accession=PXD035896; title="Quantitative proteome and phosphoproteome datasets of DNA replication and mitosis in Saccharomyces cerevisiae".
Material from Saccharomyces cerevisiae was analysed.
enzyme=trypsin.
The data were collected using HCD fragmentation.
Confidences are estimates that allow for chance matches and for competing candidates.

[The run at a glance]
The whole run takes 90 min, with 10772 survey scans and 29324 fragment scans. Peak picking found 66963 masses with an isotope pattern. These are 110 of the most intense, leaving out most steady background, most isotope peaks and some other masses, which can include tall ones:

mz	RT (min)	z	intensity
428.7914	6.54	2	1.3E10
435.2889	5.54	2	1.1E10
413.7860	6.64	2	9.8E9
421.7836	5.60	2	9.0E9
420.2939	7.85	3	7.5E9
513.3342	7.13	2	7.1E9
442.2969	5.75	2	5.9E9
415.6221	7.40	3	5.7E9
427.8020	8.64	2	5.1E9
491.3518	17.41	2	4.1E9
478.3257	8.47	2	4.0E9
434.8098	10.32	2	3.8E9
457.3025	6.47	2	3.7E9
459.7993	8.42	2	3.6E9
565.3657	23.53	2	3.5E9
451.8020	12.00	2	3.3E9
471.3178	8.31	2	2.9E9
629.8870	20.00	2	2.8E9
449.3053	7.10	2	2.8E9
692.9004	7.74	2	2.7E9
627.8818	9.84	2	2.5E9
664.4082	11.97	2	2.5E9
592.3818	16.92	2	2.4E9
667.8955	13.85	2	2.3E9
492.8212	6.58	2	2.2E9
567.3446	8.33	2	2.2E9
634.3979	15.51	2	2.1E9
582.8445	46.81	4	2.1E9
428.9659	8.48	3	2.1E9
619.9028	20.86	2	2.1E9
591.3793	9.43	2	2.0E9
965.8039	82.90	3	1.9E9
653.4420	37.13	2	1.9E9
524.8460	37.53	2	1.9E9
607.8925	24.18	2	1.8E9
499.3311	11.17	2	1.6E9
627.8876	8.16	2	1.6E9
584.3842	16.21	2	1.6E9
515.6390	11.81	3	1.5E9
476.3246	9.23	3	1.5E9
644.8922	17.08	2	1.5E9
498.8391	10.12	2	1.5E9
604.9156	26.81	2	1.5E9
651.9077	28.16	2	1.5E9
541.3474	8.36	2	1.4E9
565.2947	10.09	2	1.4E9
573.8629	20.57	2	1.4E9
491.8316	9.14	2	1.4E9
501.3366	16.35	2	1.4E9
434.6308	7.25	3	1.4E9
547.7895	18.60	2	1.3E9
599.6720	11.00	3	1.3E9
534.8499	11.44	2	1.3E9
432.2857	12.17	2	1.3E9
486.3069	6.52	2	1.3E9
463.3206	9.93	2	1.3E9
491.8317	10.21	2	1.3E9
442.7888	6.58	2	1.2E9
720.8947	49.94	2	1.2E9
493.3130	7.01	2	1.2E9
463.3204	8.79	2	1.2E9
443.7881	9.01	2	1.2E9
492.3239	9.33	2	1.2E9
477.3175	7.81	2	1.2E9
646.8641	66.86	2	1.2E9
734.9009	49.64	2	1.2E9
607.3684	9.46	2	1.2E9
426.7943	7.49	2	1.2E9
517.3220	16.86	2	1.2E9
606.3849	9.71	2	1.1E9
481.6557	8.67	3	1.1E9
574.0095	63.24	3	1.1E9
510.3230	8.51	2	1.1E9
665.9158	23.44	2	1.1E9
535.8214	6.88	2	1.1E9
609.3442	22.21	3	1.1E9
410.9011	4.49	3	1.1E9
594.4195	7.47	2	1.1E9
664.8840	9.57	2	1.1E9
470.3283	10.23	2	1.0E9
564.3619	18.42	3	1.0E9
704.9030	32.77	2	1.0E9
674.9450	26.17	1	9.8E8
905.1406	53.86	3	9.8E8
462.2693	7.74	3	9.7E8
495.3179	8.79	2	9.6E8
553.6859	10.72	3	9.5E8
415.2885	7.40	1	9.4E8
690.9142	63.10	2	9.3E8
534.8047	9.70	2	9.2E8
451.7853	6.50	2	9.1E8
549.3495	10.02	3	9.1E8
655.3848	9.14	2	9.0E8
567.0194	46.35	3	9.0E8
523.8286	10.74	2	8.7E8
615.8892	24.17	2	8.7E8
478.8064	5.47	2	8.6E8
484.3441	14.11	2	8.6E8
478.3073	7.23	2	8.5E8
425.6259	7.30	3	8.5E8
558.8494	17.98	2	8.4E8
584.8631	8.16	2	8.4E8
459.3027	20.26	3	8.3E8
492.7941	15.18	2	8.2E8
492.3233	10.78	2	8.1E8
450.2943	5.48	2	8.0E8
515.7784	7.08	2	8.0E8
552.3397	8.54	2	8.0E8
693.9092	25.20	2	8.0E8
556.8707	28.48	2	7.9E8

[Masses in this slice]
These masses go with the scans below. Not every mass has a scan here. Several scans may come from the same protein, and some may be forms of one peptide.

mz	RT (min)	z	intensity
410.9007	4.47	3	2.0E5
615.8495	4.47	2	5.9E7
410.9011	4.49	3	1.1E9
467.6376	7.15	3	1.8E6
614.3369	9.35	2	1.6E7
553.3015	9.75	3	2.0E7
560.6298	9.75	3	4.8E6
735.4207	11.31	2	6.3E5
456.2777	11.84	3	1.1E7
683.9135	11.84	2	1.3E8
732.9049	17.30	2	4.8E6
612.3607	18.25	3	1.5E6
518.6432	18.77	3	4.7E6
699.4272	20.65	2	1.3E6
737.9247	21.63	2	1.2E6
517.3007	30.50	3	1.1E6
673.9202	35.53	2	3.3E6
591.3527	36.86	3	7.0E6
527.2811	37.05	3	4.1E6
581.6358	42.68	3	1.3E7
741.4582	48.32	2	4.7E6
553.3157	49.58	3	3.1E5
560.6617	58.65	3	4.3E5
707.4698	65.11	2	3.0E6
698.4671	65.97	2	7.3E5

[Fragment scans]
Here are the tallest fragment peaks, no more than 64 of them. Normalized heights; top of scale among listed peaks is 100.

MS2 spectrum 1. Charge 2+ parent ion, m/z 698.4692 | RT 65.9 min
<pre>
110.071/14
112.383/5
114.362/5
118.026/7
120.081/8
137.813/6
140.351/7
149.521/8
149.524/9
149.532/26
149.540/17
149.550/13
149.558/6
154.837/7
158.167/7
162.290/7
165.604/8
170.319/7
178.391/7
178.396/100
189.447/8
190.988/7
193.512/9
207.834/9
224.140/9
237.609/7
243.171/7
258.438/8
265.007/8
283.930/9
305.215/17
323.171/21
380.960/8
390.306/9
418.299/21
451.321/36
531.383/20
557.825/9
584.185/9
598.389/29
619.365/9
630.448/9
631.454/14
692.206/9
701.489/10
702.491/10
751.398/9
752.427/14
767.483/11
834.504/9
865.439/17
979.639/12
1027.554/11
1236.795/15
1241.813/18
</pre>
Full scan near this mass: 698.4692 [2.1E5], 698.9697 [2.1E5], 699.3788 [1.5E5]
Explained peaks: no assignments
Best match: unknown

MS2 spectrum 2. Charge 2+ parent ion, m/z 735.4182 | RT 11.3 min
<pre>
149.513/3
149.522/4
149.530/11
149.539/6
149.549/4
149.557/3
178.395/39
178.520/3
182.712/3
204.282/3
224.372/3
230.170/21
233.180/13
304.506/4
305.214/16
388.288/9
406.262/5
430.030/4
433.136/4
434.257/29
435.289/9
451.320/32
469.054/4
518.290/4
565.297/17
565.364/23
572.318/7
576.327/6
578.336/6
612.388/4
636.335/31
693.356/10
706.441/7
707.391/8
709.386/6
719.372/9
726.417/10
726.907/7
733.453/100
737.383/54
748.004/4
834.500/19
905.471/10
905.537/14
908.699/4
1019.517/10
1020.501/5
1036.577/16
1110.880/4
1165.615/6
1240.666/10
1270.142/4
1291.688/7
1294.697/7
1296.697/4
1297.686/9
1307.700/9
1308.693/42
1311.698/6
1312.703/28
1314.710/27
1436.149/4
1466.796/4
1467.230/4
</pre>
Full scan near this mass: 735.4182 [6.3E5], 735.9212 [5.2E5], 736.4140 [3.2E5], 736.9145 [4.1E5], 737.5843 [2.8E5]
Explained peaks: 305.21: intact tag, 406.26: a1, 434.26: b1, 451.32: y1, 565.30: b2, 565.36: y2, 636.34: b3, 709.39: a4, 719.37: b4-H2O, 726.42: precursor-H2O(2+), 726.91: precursor-NH3(2+), 733.45: y4, 737.38: b4, 834.50: y5, 905.47: b6, 905.54: y6, 1019.52: b7, 1036.58: y7
Best match: (tmtpro)-EMATPANK(tmtpro), probability 99%
Source protein: Ubiquitin-conjugating enzyme variant MMS2 (MMS2, P53152)

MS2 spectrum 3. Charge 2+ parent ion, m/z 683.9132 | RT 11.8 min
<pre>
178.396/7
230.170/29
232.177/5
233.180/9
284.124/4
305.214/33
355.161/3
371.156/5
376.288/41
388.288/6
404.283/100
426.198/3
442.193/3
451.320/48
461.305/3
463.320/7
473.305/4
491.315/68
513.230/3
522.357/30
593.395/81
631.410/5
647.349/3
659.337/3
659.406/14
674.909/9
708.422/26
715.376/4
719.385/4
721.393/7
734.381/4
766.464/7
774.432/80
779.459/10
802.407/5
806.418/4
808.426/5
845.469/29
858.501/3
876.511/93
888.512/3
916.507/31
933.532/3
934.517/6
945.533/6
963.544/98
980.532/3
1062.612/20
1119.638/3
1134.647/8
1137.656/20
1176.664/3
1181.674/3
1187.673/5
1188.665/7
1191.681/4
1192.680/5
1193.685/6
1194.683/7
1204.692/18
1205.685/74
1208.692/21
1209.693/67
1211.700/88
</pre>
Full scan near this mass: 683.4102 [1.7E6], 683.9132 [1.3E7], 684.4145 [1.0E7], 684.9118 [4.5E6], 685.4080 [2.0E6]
Explained peaks: 284.12: internal PAD, 305.21: intact tag, 355.16: internal PADA, 371.16: internal SPAD, 376.29: a1, 404.28: b1, 426.20: internal PADAA, 451.32: y1, 463.32: a2, 473.31: b2-H2O, 491.32: b2, 522.36: y2, 593.40: y3, 631.41: a4, 659.41: b4, 674.91: precursor-H2O(2+), 708.42: y4, 774.43: b5, 779.46: y5, 845.47: b6, 858.50: y6-H2O, 876.51: y6, 888.51: a7, 916.51: b7, 945.53: y7-H2O, 963.54: y7
Best match: (tmtpro)-VSPADAAK(tmtpro), probability 99%
Source protein: Small ribosomal subunit protein eS26A (RPS26A, P39938)

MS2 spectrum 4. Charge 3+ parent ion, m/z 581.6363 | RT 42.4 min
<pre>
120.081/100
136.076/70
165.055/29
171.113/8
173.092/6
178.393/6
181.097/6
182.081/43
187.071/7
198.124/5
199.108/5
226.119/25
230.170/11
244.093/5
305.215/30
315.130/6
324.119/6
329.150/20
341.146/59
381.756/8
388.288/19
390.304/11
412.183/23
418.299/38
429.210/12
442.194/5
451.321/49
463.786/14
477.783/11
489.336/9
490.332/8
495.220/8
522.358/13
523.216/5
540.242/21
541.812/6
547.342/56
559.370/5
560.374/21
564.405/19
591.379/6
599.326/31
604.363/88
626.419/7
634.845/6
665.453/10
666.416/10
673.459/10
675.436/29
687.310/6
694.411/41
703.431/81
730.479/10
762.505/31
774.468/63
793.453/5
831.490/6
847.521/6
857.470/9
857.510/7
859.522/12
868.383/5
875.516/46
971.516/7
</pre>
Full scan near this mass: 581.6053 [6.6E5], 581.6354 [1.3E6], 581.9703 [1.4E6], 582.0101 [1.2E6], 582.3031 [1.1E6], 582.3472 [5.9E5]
Explained peaks: 120.08: immonium F, 136.08: immonium Y, 171.11: internal VA, 173.09: internal AT, 181.10: internal TP-H2O, 182.08: y1, 187.07: internal EG, 198.12: internal PQ-CO, 199.11: internal TP, 226.12: internal PQ, 244.09: internal QD, 305.22: intact tag, 315.13: internal QDA, 329.15: y2, 341.15: internal PQD, 390.30: a1, 412.18: internal PQDA, 418.30: b1, 442.19: internal TPQD, 540.24: internal PQDAQ, 547.34: b2, 604.36: b3, 675.44: a4, 687.31: internal PQDAQF, 703.43: b4, 774.47: b5, 847.52: a6, 857.51: b6-H2O, 868.38: y7, 875.52: b6
Best match: (tmtpro)-IEGVATPQDAQFY, probability 99%
Source protein: Large ribosomal subunit protein eL33A (RPL33A, P05744)

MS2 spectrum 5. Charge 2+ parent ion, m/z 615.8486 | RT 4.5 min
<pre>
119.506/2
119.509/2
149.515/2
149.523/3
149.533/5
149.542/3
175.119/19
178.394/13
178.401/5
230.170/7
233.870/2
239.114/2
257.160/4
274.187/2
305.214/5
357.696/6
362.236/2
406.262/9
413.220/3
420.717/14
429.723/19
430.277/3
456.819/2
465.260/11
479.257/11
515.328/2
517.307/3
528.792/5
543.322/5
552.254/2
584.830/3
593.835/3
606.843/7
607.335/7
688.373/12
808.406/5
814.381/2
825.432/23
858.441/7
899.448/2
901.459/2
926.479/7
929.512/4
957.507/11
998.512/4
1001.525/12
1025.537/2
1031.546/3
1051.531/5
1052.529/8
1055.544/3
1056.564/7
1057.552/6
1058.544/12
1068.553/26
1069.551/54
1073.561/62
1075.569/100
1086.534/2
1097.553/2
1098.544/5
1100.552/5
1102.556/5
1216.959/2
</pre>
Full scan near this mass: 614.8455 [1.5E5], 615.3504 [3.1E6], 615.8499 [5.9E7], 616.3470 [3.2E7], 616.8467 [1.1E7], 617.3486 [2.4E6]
Explained peaks: 175.12: y1, 257.16: y2-NH3, 274.19: y2, 305.21: intact tag, 357.70: b4(2+), 406.26: b1, 413.22: y8(2+), 420.72: b6-H2O(2+), 429.72: b6(2+), 430.28: y4, 479.26: b7(2+), 515.33: a2, 517.31: y5, 528.79: b8(2+), 543.32: b2, 606.84: precursor-H2O(2+), 607.34: precursor-NH3(2+), 688.37: y7, 808.41: y8-NH3, 825.43: y8, 858.44: b6, 929.51: a7, 957.51: b7
Best match: (tmtpro)-THGNSGVVR, probability 99%
Source protein: Large ribosomal subunit protein eL33A (RPL33A, P05744) (or a close relative)

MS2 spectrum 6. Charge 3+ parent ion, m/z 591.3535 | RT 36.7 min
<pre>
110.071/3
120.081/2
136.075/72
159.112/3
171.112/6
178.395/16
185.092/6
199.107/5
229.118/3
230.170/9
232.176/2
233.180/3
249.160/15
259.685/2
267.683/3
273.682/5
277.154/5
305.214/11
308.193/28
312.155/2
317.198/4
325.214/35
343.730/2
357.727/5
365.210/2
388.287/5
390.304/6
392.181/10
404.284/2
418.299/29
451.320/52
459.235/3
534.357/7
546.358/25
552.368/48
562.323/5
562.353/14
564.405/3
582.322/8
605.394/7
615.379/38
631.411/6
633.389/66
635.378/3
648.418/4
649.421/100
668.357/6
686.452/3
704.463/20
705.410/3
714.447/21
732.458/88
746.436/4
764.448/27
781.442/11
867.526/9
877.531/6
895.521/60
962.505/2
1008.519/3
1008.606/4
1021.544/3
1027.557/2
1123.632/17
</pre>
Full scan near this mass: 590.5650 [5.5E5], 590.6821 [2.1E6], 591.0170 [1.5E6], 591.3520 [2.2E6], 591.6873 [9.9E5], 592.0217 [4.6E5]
Explained peaks: 136.08: immonium Y, 171.11: internal PT-CO, 199.11: internal PT, 229.12: internal ID, 249.16: internal YI-CO, 267.68: y2-H2O(2+), 277.15: internal YI, 305.21: intact tag, 325.21: y3(2+), 390.30: a1, 392.18: internal YID, 418.30: b1, 451.32: y1, 534.36: y2-H2O, 546.36: b2, 552.37: y2, 605.39: a3, 615.38: b3-H2O, 631.41: y3-H2O, 633.39: b3, 649.42: y3, 704.46: a4, 714.45: b4-H2O, 732.46: b4, 746.44: y4-H2O, 764.45: y4, 867.53: a5, 877.53: y5, 895.52: b5, 1008.61: b6, 1123.63: b7
Best match: (tmtpro)-LQSVYIDPTK(tmtpro), probability 99%
Source protein: Protein PET10 (PET10, P36139)

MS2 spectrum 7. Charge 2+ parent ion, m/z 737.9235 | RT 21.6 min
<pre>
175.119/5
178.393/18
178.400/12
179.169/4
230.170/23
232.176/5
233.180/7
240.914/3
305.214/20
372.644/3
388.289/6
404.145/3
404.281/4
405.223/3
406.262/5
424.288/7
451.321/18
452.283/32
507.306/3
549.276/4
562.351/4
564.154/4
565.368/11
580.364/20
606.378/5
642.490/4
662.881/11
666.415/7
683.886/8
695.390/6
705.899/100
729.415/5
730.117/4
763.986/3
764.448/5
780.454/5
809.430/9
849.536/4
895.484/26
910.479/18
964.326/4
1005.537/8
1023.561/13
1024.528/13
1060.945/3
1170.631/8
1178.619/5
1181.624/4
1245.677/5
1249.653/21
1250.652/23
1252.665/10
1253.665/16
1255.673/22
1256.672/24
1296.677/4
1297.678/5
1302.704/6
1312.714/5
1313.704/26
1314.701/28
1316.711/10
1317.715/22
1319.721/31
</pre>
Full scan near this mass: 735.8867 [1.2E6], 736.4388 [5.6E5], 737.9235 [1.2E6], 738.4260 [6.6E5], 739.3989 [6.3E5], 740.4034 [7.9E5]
Explained peaks: 305.21: intact tag, 405.22: y4(2+), 424.29: a1, 451.32: y1, 452.28: b1, 562.35: y2-H2O, 565.37: b2, 580.36: y2, 666.42: b3, 695.39: y3, 729.42: precursor-NH3(2+), 780.45: b4, 809.43: y4, 895.48: b5, 910.48: y5, 1023.56: y6, 1024.53: b6
Best match: (tmtpro)-FLTNDEK(tmtpro), probability 99%
Source protein: Cysteine--tRNA ligase (YNL247W, P53852)

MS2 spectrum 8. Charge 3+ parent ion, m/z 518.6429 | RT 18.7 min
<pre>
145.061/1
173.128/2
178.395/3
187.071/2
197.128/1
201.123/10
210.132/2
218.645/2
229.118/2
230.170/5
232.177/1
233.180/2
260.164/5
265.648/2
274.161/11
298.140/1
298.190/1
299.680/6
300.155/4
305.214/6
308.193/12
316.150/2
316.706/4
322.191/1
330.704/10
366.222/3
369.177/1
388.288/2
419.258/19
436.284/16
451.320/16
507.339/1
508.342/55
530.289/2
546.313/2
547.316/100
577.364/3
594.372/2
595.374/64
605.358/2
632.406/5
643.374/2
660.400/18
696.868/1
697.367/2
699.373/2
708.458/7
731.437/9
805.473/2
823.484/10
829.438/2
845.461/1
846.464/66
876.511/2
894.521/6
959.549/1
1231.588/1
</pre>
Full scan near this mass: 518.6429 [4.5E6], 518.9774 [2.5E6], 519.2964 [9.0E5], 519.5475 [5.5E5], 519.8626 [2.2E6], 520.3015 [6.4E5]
Explained peaks: 145.06: internal SG, 173.13: internal LS-CO, 187.07: internal AD, 201.12: internal LS, 229.12: internal DL, 298.14: internal DLS-H2O, 298.19: y3(2+), 300.16: internal IAD, 305.21: intact tag, 316.15: internal DLS, 419.26: b1, 451.32: y1, 508.34: y2, 530.29: b2-NH3, 547.32: b2, 577.36: y3-H2O, 595.37: y3, 632.41: a3, 643.37: b3-NH3, 660.40: b3, 708.46: y4, 731.44: b4, 805.47: y5-H2O, 823.48: y5, 829.44: b5-NH3, 846.46: b5, 876.51: y6-H2O, 894.52: y6, 959.55: b6
Best match: (tmtpro)-NQIADLSGK(tmtpro), probability 99%
Source protein: Mediator of RNA polymerase II transcription subunit 19 (ROX3, P25046)

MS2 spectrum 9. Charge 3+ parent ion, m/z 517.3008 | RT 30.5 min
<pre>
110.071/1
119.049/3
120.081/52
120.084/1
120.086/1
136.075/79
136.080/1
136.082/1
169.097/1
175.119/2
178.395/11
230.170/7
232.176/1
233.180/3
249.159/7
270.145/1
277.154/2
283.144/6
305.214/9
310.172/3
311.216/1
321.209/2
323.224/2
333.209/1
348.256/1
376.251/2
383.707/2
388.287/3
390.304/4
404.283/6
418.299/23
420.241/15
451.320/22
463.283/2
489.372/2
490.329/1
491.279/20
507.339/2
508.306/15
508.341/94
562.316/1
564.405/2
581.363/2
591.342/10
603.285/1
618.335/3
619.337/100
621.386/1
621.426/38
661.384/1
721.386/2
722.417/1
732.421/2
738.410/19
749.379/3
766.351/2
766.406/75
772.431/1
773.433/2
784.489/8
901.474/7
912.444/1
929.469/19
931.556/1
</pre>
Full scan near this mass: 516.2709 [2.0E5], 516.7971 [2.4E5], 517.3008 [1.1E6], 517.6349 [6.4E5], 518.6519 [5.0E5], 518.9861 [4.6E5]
Explained peaks: 120.08: immonium F, 136.08: immonium Y, 249.16: internal YL-CO, 277.15: internal YL, 305.21: intact tag, 311.22: y3(2+), 420.24: b1, 451.32: y1, 463.28: a2, 490.33: y2-H2O, 491.28: b2, 508.34: y2, 591.34: a3, 619.34: b3, 621.43: y3, 738.41: a4, 749.38: b4-NH3, 766.41: b4, 784.49: y4, 901.47: a5, 912.44: b5-NH3, 929.47: b5, 931.56: y5
Best match: (tmtpro)-DAQFYLGK(tmtpro), probability 99%
Source protein: Large ribosomal subunit protein eL33A (RPL33A, P05744)

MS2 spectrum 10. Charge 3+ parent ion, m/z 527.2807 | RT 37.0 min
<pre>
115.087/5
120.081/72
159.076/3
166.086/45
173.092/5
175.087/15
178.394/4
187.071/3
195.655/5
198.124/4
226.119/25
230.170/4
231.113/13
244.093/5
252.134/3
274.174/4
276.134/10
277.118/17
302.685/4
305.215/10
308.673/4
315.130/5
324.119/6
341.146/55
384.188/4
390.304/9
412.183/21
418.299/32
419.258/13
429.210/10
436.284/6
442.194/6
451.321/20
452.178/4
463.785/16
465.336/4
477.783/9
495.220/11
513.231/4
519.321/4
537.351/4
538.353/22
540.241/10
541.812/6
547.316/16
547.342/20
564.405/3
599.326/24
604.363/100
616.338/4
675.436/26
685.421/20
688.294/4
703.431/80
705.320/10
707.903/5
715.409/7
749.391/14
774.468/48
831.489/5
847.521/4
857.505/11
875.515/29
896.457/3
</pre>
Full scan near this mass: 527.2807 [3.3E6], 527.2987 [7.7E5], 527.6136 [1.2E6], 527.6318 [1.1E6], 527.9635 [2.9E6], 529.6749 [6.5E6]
Relative to scan 4, the neutral mass is about 163.07 Da lighter. Recurring here: that scan's b1, b2, b3, b4, b5 and b6. Moved by the same mass: that scan's y2 to 166.09 (y1 here), y7 to 705.32 (y6 here).
Explained peaks: 120.08: immonium F, 159.08: internal EG-CO, 166.09: y1, 173.09: internal AT, 187.07: internal EG, 198.12: internal PQ-CO, 226.12: internal PQ, 244.09: internal QD, 276.13: y2-H2O, 277.12: y2-NH3, 305.22: intact tag, 315.13: internal QDA, 341.15: internal PQD, 390.30: a1, 412.18: internal PQDA, 418.30: b1, 442.19: internal TPQD, 540.24: internal PQDAQ, 547.34: b2, 604.36: b3, 675.44: a4, 685.42: b4-H2O, 688.29: y6-NH3, 703.43: b4, 705.32: y6, 774.47: b5, 847.52: a6, 857.51: b6-H2O, 875.52: b6
Best match: (tmtpro)-IEGVATPQDAQF, probability 99%
Source protein: Large ribosomal subunit protein eL33A (RPL33A, P05744)

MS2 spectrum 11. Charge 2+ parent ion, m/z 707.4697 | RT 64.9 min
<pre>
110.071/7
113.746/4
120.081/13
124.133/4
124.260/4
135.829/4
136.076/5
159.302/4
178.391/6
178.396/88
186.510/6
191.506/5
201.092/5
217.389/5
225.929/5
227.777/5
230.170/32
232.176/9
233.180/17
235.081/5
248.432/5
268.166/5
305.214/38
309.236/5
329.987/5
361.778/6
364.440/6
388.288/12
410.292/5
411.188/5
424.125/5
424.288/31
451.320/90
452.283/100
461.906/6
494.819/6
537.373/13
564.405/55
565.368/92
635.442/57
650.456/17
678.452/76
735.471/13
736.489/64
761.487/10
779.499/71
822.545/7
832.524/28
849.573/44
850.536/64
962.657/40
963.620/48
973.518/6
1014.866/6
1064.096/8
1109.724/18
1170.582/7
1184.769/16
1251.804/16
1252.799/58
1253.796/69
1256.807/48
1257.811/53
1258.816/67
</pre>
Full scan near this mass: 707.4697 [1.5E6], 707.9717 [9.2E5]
Explained peaks: 120.08: immonium F, 305.21: intact tag, 424.29: a1, 451.32: y1, 452.28: b1, 537.37: a2, 564.41: y2, 565.37: b2, 635.44: y3, 650.46: a3, 678.45: b3, 736.49: y4, 761.49: b4-H2O, 779.50: b4, 822.55: a5, 832.52: b5-H2O, 849.57: y5, 850.54: b5, 962.66: y6, 963.62: b6
Best match: (tmtpro)-FLLTALK(tmtpro), probability 99%
Source protein: Probable alcohol acetyltransferase (IMO32, P53219)

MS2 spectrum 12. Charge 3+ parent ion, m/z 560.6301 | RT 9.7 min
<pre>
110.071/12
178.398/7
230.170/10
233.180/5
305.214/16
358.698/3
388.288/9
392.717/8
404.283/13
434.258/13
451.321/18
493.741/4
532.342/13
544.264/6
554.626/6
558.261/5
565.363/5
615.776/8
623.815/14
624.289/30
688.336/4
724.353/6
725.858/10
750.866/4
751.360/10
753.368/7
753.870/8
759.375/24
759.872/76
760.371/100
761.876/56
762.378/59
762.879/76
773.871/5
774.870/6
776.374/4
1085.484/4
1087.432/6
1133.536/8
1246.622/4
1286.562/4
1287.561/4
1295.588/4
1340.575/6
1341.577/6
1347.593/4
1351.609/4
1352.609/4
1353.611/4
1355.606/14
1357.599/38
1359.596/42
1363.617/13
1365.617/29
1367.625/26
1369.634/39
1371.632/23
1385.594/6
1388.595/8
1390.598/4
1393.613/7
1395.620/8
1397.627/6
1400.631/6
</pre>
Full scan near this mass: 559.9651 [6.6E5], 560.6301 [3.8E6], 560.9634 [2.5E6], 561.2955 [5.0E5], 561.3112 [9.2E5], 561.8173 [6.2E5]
Explained peaks: no assignments
Best match: unassigned

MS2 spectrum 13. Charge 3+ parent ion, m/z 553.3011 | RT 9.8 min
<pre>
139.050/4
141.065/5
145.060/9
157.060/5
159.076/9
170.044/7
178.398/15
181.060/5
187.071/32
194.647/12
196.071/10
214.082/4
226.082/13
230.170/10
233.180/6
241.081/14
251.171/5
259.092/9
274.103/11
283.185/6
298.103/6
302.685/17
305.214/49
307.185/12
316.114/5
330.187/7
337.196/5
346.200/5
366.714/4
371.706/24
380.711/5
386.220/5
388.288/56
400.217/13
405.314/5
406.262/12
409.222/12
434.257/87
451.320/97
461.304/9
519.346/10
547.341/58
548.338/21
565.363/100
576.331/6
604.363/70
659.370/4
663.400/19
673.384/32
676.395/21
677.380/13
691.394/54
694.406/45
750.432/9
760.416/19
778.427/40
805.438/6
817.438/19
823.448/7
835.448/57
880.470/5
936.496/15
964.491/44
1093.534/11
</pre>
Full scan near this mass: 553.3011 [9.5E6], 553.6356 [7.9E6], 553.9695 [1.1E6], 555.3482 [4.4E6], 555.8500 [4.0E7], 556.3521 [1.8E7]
Explained peaks: 145.06: internal GS, 159.08: internal GE-CO, 187.07: internal GE, 241.08: internal EE-H2O, 259.09: internal EE, 274.10: internal SGE, 283.19: y2(2+), 298.10: internal GEE-H2O, 305.21: intact tag, 316.11: internal GEE, 406.26: a1, 434.26: b1, 451.32: y1, 519.35: a2, 547.34: b2, 548.34: y2-NH3, 565.36: y2, 604.36: b3, 663.40: a4, 673.38: b4-H2O, 676.40: y3-H2O, 677.38: y3-NH3, 691.39: b4, 694.41: y3, 750.43: a5, 760.42: b5-H2O, 778.43: b5, 805.44: y4-H2O, 817.44: b6-H2O, 823.45: y4, 835.45: b6, 880.47: y5, 936.50: a7, 964.49: b7, 1093.53: b8
Best match: (tmtpro)-EIGSSGEENK(tmtpro), probability 99%
Source protein: Protein PET10 (PET10, P36139)

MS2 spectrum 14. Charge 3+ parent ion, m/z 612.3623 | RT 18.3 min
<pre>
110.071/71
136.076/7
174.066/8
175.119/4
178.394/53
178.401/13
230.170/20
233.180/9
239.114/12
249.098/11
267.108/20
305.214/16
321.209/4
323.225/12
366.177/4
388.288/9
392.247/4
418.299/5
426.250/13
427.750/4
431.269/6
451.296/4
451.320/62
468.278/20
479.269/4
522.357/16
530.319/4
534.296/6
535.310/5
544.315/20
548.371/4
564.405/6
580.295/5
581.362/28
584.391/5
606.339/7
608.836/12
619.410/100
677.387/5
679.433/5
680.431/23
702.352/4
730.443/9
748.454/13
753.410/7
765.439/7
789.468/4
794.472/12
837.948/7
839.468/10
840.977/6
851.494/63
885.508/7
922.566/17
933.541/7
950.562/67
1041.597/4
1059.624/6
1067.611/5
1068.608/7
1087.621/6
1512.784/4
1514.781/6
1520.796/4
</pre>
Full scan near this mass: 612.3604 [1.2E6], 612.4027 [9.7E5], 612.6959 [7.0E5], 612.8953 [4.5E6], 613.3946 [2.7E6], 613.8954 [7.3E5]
Explained peaks: 110.07: immonium H, 136.08: immonium Y, 239.11: internal HE-CO, 249.10: internal HE-H2O, 267.11: internal HE, 305.21: intact tag, 366.18: internal VHE, 451.32: y1, 468.28: b1, 522.36: y2, 535.31: b7-H2O(2+), 544.32: b7(2+), 581.36: b2, 608.84: b8(2+), 619.41: y3, 680.43: b3, 730.44: y4-H2O, 748.45: y4, 794.47: b4, 851.49: b5, 885.51: y5, 922.57: a6, 933.54: b6-NH3, 950.56: b6, 1041.60: y7, 1059.62: a7, 1087.62: b7
Best match: (tmtpro)-YLVNGVHEPAK(tmtpro), probability 99%
Source protein: Eukaryotic translation initiation factor 5 (TIF5, P38431)

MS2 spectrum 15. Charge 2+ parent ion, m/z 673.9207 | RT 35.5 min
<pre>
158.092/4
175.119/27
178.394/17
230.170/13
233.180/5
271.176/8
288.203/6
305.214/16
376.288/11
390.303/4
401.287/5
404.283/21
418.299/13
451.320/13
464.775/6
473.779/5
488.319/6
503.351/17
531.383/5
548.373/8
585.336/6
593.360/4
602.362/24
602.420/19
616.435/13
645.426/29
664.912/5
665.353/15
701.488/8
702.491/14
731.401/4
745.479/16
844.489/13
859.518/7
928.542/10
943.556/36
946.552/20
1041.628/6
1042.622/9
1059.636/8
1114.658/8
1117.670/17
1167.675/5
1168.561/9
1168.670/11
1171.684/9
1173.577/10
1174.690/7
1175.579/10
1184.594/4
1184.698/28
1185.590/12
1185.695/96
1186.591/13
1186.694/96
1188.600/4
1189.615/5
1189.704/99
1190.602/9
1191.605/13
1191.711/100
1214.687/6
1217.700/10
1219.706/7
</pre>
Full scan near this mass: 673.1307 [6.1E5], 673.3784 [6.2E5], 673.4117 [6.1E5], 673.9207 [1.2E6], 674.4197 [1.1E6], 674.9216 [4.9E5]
Explained peaks: 158.09: y1-NH3, 175.12: y1, 271.18: y2-NH3, 288.20: y2, 305.21: intact tag, 376.29: a1, 401.29: y3, 404.28: b1, 488.32: y4, 503.35: b2, 585.34: y5-NH3, 602.36: y5, 616.44: b3, 664.91: precursor-H2O(2+), 731.40: y6, 745.48: b4, 844.49: y7, 859.52: b5, 928.54: b6-H2O, 943.56: y8, 946.55: b6, 1041.63: b7-H2O, 1059.64: b7
Best match: (tmtpro)-VVLENSIIR, probability 99%
Source protein: Coatomer subunit gamma (SEC21, P32074)

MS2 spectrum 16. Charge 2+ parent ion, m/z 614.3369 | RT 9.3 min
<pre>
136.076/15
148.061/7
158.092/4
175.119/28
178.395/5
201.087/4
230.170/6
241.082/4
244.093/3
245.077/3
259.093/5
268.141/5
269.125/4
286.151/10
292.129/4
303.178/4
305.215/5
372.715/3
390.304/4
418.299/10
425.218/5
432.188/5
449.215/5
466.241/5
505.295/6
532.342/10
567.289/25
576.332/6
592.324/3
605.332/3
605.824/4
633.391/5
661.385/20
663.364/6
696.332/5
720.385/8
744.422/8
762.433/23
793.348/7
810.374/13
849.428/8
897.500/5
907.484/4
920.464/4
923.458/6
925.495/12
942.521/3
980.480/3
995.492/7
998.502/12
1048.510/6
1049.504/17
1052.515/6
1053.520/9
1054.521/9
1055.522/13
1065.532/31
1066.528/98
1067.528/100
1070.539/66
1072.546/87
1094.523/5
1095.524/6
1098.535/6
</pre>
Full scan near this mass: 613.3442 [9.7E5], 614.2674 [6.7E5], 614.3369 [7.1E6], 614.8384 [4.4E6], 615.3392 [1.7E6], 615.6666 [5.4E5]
Explained peaks: 136.08: immonium Y, 158.09: y1-NH3, 175.12: y1, 286.15: y2-NH3, 303.18: y2, 305.22: intact tag, 390.30: a1, 418.30: b1, 449.22: y3-NH3, 466.24: y3, 532.34: b2, 567.29: y4, 605.33: precursor-H2O(2+), 605.82: precursor-NH3(2+), 633.39: a3, 661.39: b3, 696.33: y5, 744.42: b4-H2O, 762.43: b4, 793.35: y6-NH3, 810.37: y6, 897.50: a5, 907.48: b5-H2O, 925.50: b5
Best match: (tmtpro)-LNETYQR, probability 99%
Source protein: Protein PET10 (PET10, P36139)

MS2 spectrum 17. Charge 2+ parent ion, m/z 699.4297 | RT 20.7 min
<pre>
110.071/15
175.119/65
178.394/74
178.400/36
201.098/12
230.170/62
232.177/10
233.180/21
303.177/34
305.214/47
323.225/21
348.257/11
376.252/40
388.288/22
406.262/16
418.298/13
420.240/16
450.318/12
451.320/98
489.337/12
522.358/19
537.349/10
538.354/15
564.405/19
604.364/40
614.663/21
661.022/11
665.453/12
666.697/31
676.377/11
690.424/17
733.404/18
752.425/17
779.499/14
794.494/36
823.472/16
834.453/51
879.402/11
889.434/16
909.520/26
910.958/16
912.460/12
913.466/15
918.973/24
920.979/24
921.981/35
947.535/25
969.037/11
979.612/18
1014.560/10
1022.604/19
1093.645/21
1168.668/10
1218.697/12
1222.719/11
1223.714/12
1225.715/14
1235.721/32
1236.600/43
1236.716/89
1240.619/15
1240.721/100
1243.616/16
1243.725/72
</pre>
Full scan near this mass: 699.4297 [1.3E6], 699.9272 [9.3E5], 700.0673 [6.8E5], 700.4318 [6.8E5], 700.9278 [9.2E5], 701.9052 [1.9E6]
Explained peaks: 305.21: intact tag, 348.26: a1, 376.25: b1, 451.32: y1, 489.34: b2, 564.41: y2, 604.36: b3, 665.45: y3, 690.42: precursor-H2O(2+), 733.40: b4, 794.49: y4, 834.45: b5, 909.52: y5, 947.54: b6, 1022.60: y6
Best match: (tmtpro)-ALDETIK(tmtpro), probability 99%
Source protein: DASH complex subunit DAD3 (DAD3, P69850)

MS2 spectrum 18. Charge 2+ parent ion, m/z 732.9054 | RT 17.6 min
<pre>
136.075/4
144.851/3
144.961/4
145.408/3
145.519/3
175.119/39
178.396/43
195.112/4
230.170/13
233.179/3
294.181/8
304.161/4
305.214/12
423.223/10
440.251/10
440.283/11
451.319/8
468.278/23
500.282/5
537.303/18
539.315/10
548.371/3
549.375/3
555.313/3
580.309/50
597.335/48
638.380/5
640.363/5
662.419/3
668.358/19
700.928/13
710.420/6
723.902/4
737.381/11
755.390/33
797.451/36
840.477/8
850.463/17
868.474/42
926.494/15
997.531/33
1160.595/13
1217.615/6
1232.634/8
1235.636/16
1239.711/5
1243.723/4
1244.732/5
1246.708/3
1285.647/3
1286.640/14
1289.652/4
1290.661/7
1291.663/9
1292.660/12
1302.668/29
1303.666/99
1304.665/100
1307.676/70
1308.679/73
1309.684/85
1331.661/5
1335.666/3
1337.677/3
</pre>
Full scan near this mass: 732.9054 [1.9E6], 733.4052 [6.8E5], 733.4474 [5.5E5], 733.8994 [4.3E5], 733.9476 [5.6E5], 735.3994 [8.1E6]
Explained peaks: 136.08: immonium Y, 175.12: y1, 294.18: internal PPV, 304.16: y2, 305.21: intact tag, 423.22: internal PPVE, 440.28: a1, 468.28: b1, 500.28: y4, 539.32: b2, 580.31: y5-NH3, 597.34: y5, 640.36: a3, 668.36: b3, 710.42: y6, 723.90: precursor-H2O(2+), 737.38: b4-H2O, 755.39: b4, 797.45: y7, 840.48: a5, 850.46: b5-H2O, 868.47: b5, 926.49: y8, 997.53: y9
Best match: (tmtpro)-YAESLPPVER, probability 99%
Source protein: Protein PET10 (PET10, P36139)

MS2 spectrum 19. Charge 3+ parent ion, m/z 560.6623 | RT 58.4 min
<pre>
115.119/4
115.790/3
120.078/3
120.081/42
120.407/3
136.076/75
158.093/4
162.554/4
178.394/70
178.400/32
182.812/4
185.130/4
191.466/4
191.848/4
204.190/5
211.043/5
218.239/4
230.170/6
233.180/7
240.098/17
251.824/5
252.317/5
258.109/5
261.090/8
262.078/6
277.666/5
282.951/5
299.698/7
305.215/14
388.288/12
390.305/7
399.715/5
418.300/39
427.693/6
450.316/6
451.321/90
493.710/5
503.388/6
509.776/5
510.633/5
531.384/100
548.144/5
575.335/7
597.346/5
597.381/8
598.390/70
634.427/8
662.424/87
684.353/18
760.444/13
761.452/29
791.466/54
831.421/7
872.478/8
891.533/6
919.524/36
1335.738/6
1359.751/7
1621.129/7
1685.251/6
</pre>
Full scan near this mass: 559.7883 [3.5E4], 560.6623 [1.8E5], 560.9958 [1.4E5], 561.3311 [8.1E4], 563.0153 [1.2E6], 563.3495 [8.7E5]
Explained peaks: 120.08: immonium F, 136.08: immonium Y, 240.10: internal EQ-H2O, 258.11: internal EQ, 261.09: internal ME, 299.70: y2(2+), 305.22: intact tag, 390.31: a1, 418.30: b1, 451.32: y1, 503.39: a2, 509.78: y5(2+), 531.38: b2, 598.39: y2, 634.43: a3, 662.42: b3, 761.45: y3, 791.47: b4, 872.48: y4-NH3, 891.53: a5, 919.52: b5
Best match: (tmtpro)-LLMEQYFK(tmtpro), probability 99%
Source protein: Altered inheritance of mitochondria protein 6 (AIM6, Q07716)

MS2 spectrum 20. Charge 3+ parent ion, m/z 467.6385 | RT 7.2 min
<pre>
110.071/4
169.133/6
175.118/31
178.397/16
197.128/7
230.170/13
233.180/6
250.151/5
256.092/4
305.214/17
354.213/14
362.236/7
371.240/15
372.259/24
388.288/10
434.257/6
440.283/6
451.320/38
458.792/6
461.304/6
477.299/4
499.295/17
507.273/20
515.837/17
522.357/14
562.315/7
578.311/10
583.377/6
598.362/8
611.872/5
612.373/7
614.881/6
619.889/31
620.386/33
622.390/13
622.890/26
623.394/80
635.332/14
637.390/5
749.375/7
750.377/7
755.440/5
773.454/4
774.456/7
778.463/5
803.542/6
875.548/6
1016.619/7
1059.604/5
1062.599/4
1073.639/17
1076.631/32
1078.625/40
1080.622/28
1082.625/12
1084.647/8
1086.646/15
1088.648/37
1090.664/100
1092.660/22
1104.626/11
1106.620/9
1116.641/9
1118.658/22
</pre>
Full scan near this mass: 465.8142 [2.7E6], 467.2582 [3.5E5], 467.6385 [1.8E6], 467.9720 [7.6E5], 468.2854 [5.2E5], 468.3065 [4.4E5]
Explained peaks: 110.07: immonium H, 175.12: y1, 250.15: b2(2+), 305.21: intact tag, 354.21: y3-NH3, 362.24: b1, 371.24: y3, 499.30: b2, 515.84: b4(2+), 598.36: b3, 803.54: y4
Best match: (tmtpro)-GHVK(tmtpro)PVR, probability 90%
Source protein: Small ribosomal subunit protein eS26A (RPS26A, P39938) (or a close relative)

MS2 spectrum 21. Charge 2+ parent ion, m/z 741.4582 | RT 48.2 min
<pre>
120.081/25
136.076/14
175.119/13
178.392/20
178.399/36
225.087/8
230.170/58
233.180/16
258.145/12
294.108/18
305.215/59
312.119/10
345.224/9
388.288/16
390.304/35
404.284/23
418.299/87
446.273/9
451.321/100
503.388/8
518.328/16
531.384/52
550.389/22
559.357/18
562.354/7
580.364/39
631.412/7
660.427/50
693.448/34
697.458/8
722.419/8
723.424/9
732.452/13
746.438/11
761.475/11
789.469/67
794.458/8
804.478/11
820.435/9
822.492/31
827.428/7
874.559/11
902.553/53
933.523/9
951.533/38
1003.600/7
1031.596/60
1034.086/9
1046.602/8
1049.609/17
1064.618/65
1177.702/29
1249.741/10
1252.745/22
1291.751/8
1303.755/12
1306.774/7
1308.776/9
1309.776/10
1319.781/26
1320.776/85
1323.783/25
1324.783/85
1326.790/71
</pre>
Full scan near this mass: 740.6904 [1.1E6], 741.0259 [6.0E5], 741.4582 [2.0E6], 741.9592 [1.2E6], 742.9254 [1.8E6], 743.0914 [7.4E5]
Explained peaks: 305.22: intact tag, 390.30: a1, 418.30: b1, 451.32: y1, 503.39: a2, 531.38: b2, 562.35: y2-H2O, 580.36: y2, 660.43: b3, 693.45: y3, 732.45: precursor-H2O(2+), 761.48: a4, 789.47: b4, 804.48: y4-H2O, 822.49: y4, 874.56: a5, 902.55: b5, 933.52: y5-H2O, 951.53: y5, 1003.60: a6, 1031.60: b6, 1046.60: y6-H2O, 1064.62: y6
Best match: (tmtpro)-LLEELEK(tmtpro), probability 80%; or (tmtpro)-ILEELEK(tmtpro), probability 15%
The sequence fits with Ile and with Leu.
Source protein: Ubiquitin-conjugating enzyme variant MMS2 (MMS2, P53152) (or a close relative)

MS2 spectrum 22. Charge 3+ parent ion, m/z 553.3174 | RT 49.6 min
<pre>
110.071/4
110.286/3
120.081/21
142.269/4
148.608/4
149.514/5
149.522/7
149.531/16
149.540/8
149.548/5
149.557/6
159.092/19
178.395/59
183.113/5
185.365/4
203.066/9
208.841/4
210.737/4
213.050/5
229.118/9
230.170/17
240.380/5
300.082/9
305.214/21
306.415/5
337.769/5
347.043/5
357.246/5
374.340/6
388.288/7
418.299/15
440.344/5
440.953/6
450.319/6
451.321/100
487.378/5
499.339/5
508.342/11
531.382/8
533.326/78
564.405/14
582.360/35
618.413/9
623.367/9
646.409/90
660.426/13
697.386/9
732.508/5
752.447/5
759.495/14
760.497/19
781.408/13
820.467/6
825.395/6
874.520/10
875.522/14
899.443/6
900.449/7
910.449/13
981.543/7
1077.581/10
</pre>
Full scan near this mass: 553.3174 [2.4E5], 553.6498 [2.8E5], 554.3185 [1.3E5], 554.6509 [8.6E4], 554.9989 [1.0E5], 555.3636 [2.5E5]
Explained peaks: 203.07: internal DS, 229.12: internal DL, 305.21: intact tag, 418.30: b1, 451.32: y1, 533.33: b2, 582.36: y2, 618.41: a3, 646.41: b3, 697.39: y3, 759.50: b4, 874.52: b5, 899.44: y5
Best match: (tmtpro)-LDLLDSDMK(tmtpro), probability 99%
Source protein: Antiviral protein SKI8 (SKI8, Q02793)

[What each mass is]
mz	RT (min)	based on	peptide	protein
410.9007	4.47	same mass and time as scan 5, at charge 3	(tmtpro)-THGNSGVVR	RPL33A (or a close relative)
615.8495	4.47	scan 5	(tmtpro)-THGNSGVVR	RPL33A (or a close relative)
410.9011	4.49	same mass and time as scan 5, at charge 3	(tmtpro)-THGNSGVVR	RPL33A (or a close relative)
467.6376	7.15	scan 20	(tmtpro)-GHVK(tmtpro)PVR	RPS26A (or a close relative)
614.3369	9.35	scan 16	(tmtpro)-LNETYQR	PET10
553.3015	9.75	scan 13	(tmtpro)-EIGSSGEENK(tmtpro)	PET10
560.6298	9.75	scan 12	unknown	-
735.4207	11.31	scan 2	(tmtpro)-EMATPANK(tmtpro)	MMS2
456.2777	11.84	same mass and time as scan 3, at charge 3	(tmtpro)-VSPADAAK(tmtpro)	RPS26A
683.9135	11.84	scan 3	(tmtpro)-VSPADAAK(tmtpro)	RPS26A
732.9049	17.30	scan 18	(tmtpro)-YAESLPPVER	PET10
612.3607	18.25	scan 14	(tmtpro)-YLVNGVHEPAK(tmtpro)	TIF5
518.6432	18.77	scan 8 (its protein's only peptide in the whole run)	(tmtpro)-NQIADLSGK(tmtpro)	ROX3 (rests on one peptide)
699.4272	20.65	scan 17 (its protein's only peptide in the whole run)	(tmtpro)-ALDETIK(tmtpro)	DAD3 (rests on one peptide)
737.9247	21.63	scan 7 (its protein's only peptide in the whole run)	(tmtpro)-FLTNDEK(tmtpro)	YNL247W (rests on one peptide)
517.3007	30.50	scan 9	(tmtpro)-DAQFYLGK(tmtpro)	RPL33A
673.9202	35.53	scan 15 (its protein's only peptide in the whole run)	(tmtpro)-VVLENSIIR	SEC21 (rests on one peptide)
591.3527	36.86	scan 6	(tmtpro)-LQSVYIDPTK(tmtpro)	PET10
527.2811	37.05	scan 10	(tmtpro)-IEGVATPQDAQF	RPL33A
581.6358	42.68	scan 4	(tmtpro)-IEGVATPQDAQFY	RPL33A
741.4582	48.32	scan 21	(tmtpro)-LLEELEK(tmtpro) (I or L uncertain)	MMS2 (or a close relative)
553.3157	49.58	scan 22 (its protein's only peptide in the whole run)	(tmtpro)-LDLLDSDMK(tmtpro)	SKI8 (rests on one peptide)
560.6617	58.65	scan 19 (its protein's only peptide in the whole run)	(tmtpro)-LLMEQYFK(tmtpro)	AIM6 (rests on one peptide)
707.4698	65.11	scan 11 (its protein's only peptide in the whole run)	(tmtpro)-FLLTALK(tmtpro)	IMO32 (rests on one peptide)
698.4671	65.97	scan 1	unknown	-

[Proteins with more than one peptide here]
- Scans 2 and 21: 2 peptides of Ubiquitin-conjugating enzyme variant MMS2 (MMS2, P53152). These scans cover residues 10-16 and 119-126 of its 137 residues. 1 of the peptides could also come from a close relative.
- Scans 3 and 20: 2 peptides of Small ribosomal subunit protein eS26A (RPS26A, P39938). These scans cover residues 16-22 and 109-116 of its 119 residues. 1 of the peptides could also come from a close relative.
- Scans 4, 5, 9 and 10: 4 peptides of Large ribosomal subunit protein eL33A (RPL33A, P05744). These scans cover residues 32-47 and 74-82 of its 107 residues. 1 of the peptides could also come from a close relative.
- Scans 6, 13, 16 and 18: 4 peptides of Protein PET10 (PET10, P36139). These scans cover residues 35-44, 149-158, 213-222 and 225-231 of its 283 residues.